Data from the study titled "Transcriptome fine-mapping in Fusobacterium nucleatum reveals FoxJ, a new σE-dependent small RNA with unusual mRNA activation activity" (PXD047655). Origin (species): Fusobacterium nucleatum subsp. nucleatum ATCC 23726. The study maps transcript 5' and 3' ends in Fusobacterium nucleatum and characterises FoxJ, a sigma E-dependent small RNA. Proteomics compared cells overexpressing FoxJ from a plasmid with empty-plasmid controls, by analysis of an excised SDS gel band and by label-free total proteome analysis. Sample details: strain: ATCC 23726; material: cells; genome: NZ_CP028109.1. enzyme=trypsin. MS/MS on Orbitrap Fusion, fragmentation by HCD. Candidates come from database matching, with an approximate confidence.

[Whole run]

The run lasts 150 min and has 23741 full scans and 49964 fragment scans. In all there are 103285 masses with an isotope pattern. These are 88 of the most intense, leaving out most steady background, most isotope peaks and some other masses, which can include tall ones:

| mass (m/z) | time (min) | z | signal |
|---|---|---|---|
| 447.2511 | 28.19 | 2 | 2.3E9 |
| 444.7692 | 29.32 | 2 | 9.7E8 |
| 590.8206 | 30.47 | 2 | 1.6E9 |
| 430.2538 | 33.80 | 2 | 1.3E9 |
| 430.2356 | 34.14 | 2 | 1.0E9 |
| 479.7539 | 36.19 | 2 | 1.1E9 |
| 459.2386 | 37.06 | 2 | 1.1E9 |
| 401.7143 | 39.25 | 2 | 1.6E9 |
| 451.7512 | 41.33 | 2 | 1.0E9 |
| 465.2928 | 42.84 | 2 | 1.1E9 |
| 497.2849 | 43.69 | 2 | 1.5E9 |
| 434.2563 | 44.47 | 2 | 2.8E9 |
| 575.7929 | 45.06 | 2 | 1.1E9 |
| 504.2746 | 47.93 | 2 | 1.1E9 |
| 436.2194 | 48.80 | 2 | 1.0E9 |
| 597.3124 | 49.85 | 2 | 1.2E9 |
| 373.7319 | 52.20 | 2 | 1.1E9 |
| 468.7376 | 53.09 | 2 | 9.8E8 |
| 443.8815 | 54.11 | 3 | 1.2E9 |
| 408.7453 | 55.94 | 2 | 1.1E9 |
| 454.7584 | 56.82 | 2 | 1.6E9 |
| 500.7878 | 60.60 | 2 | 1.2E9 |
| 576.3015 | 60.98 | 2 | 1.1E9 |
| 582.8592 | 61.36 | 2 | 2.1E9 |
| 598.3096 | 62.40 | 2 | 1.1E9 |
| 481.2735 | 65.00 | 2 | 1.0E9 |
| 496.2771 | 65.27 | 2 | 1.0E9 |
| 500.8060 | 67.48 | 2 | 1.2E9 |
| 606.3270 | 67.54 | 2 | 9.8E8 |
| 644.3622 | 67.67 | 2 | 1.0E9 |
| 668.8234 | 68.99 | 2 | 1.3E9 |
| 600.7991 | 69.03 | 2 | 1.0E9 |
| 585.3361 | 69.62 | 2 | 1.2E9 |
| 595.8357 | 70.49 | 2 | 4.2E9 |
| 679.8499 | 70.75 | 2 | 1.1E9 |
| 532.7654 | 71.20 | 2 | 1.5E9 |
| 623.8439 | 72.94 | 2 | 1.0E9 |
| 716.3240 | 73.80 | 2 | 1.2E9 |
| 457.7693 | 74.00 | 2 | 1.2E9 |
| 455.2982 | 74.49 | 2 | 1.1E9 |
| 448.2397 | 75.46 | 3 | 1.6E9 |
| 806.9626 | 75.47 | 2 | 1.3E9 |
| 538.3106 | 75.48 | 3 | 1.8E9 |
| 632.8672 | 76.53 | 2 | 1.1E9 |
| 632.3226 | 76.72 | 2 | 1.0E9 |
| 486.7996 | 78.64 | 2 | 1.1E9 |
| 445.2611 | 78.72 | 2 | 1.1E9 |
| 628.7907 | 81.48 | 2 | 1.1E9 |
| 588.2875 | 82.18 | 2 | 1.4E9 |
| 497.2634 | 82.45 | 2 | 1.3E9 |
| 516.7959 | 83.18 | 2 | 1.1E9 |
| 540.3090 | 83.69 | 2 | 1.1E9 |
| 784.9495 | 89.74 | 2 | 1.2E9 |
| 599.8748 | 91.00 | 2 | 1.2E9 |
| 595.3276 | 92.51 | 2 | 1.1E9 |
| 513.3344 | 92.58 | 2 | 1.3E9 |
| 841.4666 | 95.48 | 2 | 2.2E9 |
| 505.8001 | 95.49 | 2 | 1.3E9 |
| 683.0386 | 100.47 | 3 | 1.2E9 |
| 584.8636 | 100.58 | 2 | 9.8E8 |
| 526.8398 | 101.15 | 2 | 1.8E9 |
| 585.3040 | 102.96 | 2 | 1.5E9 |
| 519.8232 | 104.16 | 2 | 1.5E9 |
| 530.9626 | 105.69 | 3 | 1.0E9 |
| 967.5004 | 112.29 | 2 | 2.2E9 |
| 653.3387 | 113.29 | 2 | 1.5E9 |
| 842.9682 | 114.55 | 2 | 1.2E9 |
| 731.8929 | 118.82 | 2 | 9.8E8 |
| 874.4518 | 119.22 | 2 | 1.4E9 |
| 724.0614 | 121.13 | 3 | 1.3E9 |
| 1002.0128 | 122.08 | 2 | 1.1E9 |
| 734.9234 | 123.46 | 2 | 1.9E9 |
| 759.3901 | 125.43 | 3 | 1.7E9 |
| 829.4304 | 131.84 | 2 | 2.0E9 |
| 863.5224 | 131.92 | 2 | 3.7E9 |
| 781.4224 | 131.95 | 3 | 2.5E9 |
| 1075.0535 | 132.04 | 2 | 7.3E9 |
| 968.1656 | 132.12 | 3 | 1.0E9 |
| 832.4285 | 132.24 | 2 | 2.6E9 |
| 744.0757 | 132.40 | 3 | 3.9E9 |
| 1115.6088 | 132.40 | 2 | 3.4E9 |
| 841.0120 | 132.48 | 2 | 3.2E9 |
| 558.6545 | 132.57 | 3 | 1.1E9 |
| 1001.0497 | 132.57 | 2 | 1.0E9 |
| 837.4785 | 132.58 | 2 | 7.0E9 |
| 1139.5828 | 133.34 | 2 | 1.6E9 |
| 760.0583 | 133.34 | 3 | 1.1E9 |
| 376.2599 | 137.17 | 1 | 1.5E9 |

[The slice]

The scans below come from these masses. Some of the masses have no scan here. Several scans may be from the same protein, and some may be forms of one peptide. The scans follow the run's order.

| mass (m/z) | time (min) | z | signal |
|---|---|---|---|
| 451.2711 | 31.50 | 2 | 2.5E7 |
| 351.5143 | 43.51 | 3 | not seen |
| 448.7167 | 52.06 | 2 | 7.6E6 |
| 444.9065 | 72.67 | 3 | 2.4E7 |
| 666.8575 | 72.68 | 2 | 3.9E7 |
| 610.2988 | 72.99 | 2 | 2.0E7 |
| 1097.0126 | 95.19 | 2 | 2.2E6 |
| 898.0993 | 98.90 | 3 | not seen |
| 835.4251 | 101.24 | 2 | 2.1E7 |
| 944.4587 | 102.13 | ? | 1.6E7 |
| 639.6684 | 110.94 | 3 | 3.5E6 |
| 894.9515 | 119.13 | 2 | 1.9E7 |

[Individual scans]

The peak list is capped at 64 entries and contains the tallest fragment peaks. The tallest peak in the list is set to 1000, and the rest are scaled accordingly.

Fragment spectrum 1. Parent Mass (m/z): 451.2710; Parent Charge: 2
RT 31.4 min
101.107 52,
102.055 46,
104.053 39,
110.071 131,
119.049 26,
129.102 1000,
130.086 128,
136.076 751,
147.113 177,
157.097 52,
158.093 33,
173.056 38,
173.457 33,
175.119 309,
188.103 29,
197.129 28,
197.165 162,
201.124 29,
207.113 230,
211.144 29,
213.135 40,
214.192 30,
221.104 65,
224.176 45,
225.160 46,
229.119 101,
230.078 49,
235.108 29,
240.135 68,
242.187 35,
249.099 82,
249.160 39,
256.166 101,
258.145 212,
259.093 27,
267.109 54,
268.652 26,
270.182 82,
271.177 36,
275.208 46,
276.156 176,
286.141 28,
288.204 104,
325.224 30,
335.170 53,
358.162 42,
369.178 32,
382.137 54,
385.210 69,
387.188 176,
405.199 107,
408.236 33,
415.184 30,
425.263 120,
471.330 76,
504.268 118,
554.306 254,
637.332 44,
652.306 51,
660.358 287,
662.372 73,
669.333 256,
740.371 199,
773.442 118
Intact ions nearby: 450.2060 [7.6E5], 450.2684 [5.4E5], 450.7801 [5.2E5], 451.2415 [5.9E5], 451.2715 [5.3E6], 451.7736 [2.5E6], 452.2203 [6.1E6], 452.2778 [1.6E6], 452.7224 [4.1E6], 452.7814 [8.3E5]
Ranking:
1. KIGVVEEK (prob. 0.99)
Identified fragments: 147.113: y1; 276.156: y2; 405.199: y3; 504.268: y4; 660.358: y6; 773.442: y7; 242.187: b2; 129.102: y1-H2O; 130.086: y1-NH3; 258.145: y2-H2O; 387.188: y3-H2O; 224.176: b2-H2O; 225.160: b2-NH3; 101.107: a1; 214.192: a2; 256.166: internal GVV; 270.182: internal IGV; 358.162: internal VEE; 385.210: internal GVVE; 102.055: imm. E

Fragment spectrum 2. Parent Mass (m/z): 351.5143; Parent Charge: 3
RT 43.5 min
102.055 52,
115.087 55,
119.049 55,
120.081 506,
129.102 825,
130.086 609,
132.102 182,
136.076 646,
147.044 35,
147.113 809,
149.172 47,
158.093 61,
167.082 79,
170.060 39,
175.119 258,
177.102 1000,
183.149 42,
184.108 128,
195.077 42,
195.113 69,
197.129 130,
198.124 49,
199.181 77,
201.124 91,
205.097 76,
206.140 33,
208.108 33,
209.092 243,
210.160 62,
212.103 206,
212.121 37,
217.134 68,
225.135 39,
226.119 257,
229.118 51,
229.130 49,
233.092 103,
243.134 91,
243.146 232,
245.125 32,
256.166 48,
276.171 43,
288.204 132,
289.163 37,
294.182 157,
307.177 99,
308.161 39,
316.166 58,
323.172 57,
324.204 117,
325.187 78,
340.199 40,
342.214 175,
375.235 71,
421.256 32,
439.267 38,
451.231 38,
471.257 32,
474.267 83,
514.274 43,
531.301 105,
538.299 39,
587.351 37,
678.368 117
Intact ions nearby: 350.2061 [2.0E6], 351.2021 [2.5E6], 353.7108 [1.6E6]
Ranking:
1. PNYFRNNK (prob. 0.75)
Identified fragments: 147.113: y1; 531.301: y4; 678.368: y5; 212.103: b2; 129.102: y1-H2O; 130.086: y1-NH3; 243.146: y2-H2O; 514.274: y4-NH3; 195.077: b2-NH3; 184.108: a2; 120.081: imm. F; 136.076: imm. Y

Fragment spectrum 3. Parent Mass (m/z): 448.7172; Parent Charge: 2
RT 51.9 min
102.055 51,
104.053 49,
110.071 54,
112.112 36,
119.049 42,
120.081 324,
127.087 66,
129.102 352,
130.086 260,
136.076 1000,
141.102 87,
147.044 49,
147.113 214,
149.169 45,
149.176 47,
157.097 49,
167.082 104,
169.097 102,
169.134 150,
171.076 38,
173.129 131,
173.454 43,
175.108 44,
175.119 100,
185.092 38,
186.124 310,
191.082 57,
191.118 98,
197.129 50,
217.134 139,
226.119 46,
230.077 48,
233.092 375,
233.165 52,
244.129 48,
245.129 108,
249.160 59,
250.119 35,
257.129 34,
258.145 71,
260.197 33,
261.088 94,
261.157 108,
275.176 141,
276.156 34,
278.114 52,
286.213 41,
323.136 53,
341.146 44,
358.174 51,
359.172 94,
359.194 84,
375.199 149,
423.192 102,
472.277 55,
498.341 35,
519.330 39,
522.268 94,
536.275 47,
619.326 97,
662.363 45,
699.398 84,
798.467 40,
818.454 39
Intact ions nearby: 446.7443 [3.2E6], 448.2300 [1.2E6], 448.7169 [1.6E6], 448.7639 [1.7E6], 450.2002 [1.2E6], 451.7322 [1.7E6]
Ranking:
1. YNPFNNK (prob. 0.85)
Identified fragments: 147.113: y1; 261.157: y2; 375.199: y3; 522.268: y4; 619.326: y5; 278.114: b2; 129.102: y1-H2O; 130.086: y1-NH3; 244.129: y2-NH3; 358.174: y3-NH3; 261.088: b2-NH3; 250.119: a2; 359.172: internal NPF; 120.081: imm. F; 136.076: imm. Y

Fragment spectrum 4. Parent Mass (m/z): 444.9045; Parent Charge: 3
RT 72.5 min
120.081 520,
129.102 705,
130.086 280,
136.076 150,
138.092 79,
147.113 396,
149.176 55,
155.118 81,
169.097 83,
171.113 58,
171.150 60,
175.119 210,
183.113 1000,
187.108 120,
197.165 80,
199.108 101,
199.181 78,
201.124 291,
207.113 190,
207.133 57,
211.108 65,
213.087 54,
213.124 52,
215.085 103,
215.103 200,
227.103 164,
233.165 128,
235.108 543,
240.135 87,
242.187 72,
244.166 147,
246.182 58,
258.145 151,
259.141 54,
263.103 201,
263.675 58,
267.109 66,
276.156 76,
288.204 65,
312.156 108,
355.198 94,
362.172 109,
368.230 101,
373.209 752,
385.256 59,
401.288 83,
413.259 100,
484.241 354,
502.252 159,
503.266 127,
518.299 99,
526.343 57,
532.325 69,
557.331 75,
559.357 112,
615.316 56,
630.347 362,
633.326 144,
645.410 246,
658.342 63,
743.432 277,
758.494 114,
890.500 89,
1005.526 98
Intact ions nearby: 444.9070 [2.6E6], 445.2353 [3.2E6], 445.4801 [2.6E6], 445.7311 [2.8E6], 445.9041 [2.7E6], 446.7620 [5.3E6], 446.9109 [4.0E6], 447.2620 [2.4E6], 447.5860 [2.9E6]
Ranking:
1. EVVDFLKEPEK (prob. 0.90)
Identified fragments: 147.113: y1; 276.156: y2; 373.209: y3; 187.108: y3^2+; 502.252: y4; 630.347: y5; 743.432: y6; 890.500: y7; 1005.526: y8; 503.266: y8^2+; 129.102: y1-H2O; 130.086: y1-NH3; 258.145: y2-H2O; 355.198: y3-H2O; 484.241: y4-H2O; 211.108: b2-H2O; 201.124: a2; 362.172: internal VDF; 518.299: internal FLKE; 120.081: imm. F

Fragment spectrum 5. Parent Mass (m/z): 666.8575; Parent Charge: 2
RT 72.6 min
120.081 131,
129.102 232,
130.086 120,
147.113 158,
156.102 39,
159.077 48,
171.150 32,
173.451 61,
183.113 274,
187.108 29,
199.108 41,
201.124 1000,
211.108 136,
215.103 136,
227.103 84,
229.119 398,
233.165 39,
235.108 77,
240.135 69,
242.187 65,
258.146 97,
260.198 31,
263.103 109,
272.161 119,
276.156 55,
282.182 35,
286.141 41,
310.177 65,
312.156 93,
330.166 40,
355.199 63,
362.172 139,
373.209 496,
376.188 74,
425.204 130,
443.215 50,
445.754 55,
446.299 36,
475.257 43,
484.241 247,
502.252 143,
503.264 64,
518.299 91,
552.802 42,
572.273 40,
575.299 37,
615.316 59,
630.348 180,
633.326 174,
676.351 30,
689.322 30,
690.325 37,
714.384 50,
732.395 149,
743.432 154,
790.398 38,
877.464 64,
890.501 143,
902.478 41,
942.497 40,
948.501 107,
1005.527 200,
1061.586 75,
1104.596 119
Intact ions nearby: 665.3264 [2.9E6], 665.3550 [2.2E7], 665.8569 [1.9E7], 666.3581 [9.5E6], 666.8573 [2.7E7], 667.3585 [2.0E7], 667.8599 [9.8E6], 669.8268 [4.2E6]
The same neutral mass as scan 4, at another charge and at about the same time. The peaks in common include scan 4's y2, y3, y4, y5, y6, y7, y8 and y8^2+.
Ranking:
1. EVVDFLKEPEK (prob. 0.99)
Identified fragments: 147.113: y1; 276.156: y2; 373.209: y3; 502.252: y4; 630.348: y5; 743.432: y6; 890.501: y7; 445.754: y7^2+; 1005.527: y8; 503.264: y8^2+; 1104.596: y9; 552.802: y9^2+; 229.119: b2; 443.215: b4; 129.102: y1-H2O; 130.086: y1-NH3; 258.146: y2-H2O; 355.199: y3-H2O; 484.241: y4-H2O; 211.108: b2-H2O; 310.177: b3-H2O; 425.204: b4-H2O; 572.273: b5-H2O; 942.497: b8-H2O; 201.124: a2; 187.108: internal VD-CO; 199.108: internal EP-CO; 215.103: internal VD; 227.103: internal EP; 235.108: internal DF-CO; 242.187: internal LK; 263.103: internal DF; 362.172: internal VDF; 376.188: internal DFL; 475.257: internal VDFL; 518.299: internal FLKE; 120.081: imm. F

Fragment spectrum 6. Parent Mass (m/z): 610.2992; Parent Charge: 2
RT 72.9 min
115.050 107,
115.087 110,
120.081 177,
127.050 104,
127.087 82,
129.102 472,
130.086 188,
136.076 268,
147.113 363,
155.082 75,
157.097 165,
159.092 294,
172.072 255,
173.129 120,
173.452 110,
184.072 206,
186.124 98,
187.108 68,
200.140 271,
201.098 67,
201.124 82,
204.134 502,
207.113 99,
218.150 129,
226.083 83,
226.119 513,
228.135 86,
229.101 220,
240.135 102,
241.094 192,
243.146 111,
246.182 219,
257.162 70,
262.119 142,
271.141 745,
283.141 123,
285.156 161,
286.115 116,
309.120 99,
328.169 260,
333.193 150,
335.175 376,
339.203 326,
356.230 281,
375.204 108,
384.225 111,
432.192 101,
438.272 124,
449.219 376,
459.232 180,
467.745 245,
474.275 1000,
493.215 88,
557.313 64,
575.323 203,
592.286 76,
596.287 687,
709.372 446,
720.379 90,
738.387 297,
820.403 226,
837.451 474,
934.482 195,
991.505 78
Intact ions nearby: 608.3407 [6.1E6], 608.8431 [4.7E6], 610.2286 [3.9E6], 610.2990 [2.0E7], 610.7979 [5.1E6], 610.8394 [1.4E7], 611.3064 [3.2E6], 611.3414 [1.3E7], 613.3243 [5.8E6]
Ranking:
1. GGGGGPQIFNMGK (prob. 0.99)
Identified fragments: 147.113: y1; 204.134: y2; 335.175: y3; 449.219: y4; 596.287: y5; 709.372: y6; 934.482: y8; 467.745: y8^2+; 991.505: y9; 115.050: b2; 172.072: b3; 286.115: b5; 129.102: y1-H2O; 130.086: y1-NH3; 186.124: y2-H2O; 187.108: y2-NH3; 432.192: y4-NH3; 820.403: y7-NH3; 459.232: y8-NH3^2+; 493.215: b7-H2O; 283.141: internal GPQ; 339.203: internal PQI; 375.204: internal IFN; 120.081: imm. F
Apparently also in the isolation window: VGNIVYTPMVK [z=2] - 157.097: b2; 246.182: y2; 271.141: b3; 384.225: b4; 474.275: y4; 575.323: y5; 738.387: y6; 837.451: y7

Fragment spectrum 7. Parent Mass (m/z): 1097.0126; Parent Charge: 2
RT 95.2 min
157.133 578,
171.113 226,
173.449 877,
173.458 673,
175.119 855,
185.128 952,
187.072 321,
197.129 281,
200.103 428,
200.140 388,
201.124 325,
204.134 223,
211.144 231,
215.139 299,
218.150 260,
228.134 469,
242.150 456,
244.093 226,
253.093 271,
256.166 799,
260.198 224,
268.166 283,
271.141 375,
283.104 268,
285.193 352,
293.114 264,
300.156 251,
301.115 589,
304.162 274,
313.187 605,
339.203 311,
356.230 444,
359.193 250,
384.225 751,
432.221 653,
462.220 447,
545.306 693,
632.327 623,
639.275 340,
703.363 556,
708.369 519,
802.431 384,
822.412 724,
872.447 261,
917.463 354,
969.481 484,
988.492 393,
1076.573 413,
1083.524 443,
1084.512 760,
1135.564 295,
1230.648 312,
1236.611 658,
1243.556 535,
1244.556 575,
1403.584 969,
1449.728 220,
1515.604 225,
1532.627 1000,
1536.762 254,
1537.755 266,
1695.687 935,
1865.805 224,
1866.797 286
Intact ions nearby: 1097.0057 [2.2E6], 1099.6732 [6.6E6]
Ranking:
1. ENGENISNVTFADVAGIDEAK (prob. 0.90)
Identified fragments: 218.150: y2; 462.220: y4; 632.327: y6; 703.363: y7; 802.431: y8; 917.463: y9; 988.492: y10; 1135.564: y11; 1236.611: y12; 1449.728: y14; 1536.762: y15; 244.093: b2; 301.115: b3; 200.140: y2-H2O; 201.124: y2-NH3; 283.104: b3-H2O; 639.275: b6-H2O; 228.134: internal VAG; 242.150: internal AGI; 1537.755: y15 iso1

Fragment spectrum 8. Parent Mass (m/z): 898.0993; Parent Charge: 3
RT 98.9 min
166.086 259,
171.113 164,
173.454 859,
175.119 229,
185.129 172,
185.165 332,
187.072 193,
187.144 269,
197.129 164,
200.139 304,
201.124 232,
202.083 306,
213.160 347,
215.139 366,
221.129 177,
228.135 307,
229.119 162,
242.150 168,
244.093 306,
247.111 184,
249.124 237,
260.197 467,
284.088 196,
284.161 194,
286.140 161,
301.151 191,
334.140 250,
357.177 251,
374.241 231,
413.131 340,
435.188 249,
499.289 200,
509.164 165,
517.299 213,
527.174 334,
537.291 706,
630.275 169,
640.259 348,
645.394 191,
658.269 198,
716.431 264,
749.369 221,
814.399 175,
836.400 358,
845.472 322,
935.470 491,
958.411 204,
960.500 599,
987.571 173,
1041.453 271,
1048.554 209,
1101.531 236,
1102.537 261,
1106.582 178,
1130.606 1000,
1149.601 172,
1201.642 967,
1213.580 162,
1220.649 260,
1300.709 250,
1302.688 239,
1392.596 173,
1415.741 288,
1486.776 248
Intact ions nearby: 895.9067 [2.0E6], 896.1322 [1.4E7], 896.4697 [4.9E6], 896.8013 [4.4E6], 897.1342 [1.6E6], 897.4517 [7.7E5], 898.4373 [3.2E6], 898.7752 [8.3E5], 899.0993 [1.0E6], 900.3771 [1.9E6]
Ranking:
1. EN(deam)GENISNVTFADVAGIDEAKQELK (prob. 0.95)
Identified fragments: 260.197: y2; 517.299: y4; 645.394: y5; 716.431: y6; 845.472: y7; 960.500: y8; 537.291: y9^2+; 1130.606: y10; 1201.642: y11; 1300.709: y12; 1415.741: y13; 1486.776: y14; 658.269: b6; 958.411: b9; 1392.596: b13; 499.289: y4-H2O; 284.088: b3-H2O; 413.131: b4-H2O; 527.174: b5-H2O; 640.259: b6-H2O; 1041.453: b10-H2O; 630.275: a6; 171.113: internal VA; 187.072: internal GE; 200.139: internal AK; 201.124: internal IS; 202.083: internal SN; 221.129: internal TF-CO; 228.135: internal NI; 229.119: internal ID; 242.150: internal AGI; 244.093: internal EN; 249.124: internal TF; 286.140: internal ADV; 301.151: internal SNV; 334.140: internal FAD; 357.177: internal ENI; 435.188: internal TFAD

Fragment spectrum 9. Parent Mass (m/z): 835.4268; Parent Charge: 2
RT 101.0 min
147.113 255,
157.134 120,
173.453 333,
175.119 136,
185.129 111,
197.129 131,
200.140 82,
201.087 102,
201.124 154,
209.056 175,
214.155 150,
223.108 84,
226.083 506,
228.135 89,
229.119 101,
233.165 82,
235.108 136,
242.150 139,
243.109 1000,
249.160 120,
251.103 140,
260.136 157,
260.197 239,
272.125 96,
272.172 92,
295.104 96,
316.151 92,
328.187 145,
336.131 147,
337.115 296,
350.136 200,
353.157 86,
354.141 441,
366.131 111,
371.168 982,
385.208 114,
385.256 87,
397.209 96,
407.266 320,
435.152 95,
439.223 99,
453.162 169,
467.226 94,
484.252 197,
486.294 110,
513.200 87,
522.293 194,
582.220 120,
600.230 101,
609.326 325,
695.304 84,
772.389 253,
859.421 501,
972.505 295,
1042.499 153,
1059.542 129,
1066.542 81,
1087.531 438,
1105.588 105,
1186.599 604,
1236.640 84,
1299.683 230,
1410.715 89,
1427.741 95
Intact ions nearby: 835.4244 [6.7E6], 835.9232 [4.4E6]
Ranking:
1. NQQIVDISYSDFIK (prob. 0.99)
Identified fragments: 147.113: y1; 260.197: y2; 407.266: y3; 522.293: y4; 609.326: y5; 772.389: y6; 859.421: y7; 972.505: y8; 1087.531: y9; 1186.599: y10; 1299.683: y11; 1427.741: y12; 243.109: b2; 371.168: b3; 484.252: b4; 1410.715: y12-NH3; 226.083: b2-NH3; 353.157: b3-H2O; 354.141: b3-NH3; 467.226: b4-NH3; 201.124: internal IS; 214.155: internal QI-CO; 223.108: internal SY-CO; 229.119: internal DI; 242.150: internal QI; 251.103: internal SY; 316.151: internal DIS; 328.187: internal IVD; 350.136: internal SDF; 366.131: internal YSD; 453.162: internal SYSD; 513.200: internal YSDF

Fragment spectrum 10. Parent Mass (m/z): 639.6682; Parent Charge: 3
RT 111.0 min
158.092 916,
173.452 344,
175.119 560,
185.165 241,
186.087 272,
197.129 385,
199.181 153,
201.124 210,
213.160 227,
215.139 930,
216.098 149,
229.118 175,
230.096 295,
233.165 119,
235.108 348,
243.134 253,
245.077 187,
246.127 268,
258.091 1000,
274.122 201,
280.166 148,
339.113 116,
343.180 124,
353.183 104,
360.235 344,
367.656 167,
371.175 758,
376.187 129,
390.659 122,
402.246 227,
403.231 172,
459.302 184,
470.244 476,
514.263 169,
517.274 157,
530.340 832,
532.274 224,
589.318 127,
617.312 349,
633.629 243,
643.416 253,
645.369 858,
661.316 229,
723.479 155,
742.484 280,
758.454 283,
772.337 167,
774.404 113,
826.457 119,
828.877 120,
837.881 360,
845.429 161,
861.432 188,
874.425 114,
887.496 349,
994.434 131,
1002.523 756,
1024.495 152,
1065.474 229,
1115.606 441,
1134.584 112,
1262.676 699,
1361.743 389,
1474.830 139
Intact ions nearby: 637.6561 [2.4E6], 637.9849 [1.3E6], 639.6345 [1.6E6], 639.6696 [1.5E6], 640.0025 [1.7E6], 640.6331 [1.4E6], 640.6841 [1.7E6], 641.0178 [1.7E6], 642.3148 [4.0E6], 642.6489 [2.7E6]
Ranking:
1. NAPC(cam)IVFIDEIDAVGRK (prob. 0.99)
Identified fragments: 360.235: y3; 459.302: y4; 530.340: y5; 645.369: y6; 758.454: y7; 887.496: y8; 1002.523: y9; 1115.606: y10; 1262.676: y11; 1361.743: y12; 1474.830: y13; 186.087: b2; 158.092: a2; 371.175: internal PC(cam)I; 376.187: internal FID; 470.244: internal PC(cam)IV; 617.312: internal PC(cam)IVF

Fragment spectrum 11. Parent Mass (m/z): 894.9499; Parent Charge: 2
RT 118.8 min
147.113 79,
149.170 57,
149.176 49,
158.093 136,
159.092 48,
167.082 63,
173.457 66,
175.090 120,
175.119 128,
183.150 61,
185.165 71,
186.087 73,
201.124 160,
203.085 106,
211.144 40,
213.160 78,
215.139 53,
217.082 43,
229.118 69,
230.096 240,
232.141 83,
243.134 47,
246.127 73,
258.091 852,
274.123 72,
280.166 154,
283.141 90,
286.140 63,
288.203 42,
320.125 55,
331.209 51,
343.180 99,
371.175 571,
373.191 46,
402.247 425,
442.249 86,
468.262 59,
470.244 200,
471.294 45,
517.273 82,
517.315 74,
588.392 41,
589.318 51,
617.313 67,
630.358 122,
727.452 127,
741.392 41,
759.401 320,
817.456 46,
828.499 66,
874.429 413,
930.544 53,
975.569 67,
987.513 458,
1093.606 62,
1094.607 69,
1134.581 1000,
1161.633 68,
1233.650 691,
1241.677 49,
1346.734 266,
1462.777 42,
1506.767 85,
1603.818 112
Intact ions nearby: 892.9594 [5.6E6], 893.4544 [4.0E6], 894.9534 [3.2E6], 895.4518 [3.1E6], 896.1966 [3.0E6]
Relative to scan 10, the neutral mass is about 128.10 Da lighter. Shared peaks include that scan's b2. Moved by the same mass: that scan's y3 to 232.141 (y2 here), y4 to 331.209 (y3 here), y5 to 402.247 (y4 here), y6 to 517.273 (y5 here), y7 to 630.358 (y6 here).
Ranking:
1. NAPC(cam)IVFIDEIDAVGR (prob. 0.99)
Identified fragments: 175.119: y1; 232.141: y2; 331.209: y3; 402.247: y4; 517.273: y5; 630.358: y6; 759.401: y7; 874.429: y8; 987.513: y9; 1134.581: y10; 1233.650: y11; 1346.734: y12; 1506.767: y13; 1603.818: y14; 186.087: b2; 283.141: b3; 741.392: y7-H2O; 158.093: a2; 185.165: internal IV-CO; 201.124: internal ID-CO; 213.160: internal IV; 215.139: internal EI-CO; 229.118: internal ID; 230.096: internal PC(cam)-CO; 243.134: internal EI; 246.127: internal C(cam)I-CO; 258.091: internal PC(cam); 274.123: internal C(cam)I; 286.140: internal DAV; 371.175: internal PC(cam)I; 373.191: internal C(cam)IV; 470.244: internal PC(cam)IV; 617.313: internal PC(cam)IVF

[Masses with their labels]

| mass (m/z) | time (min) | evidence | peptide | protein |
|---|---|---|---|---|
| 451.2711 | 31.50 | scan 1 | KIGVVEEK | hflB |
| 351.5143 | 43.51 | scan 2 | PNYFRNNK (uncertain) | - |
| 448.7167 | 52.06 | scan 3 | YNPFNNK | hflB |
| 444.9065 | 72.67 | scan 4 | EVVDFLKEPEK | hflB |
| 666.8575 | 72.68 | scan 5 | EVVDFLKEPEK | hflB |
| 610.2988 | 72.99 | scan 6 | GGGGGPQIFNMGK | hflB |
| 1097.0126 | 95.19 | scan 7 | ENGENISNVTFADVAGIDEAK | hflB |
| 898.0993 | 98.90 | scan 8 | EN(deam)GENISNVTFADVAGIDEAKQELK | hflB |
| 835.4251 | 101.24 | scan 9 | NQQIVDISYSDFIK | hflB |
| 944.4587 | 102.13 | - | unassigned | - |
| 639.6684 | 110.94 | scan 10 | NAPC(cam)IVFIDEIDAVGRK | hflB |
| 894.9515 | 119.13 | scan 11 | NAPC(cam)IVFIDEIDAVGR | hflB |

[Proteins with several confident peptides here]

- Scans 1, 3, 4, 5, 6, 7, 8, 9, 10 and 11: 9 peptides of ATP-dependent zinc metalloprotease FtsH (hflB, D5RDE4). These scans cover residues 67-73, 117-130, 136-143, 244-256, 261-296 and 363-379 of its 713 residues.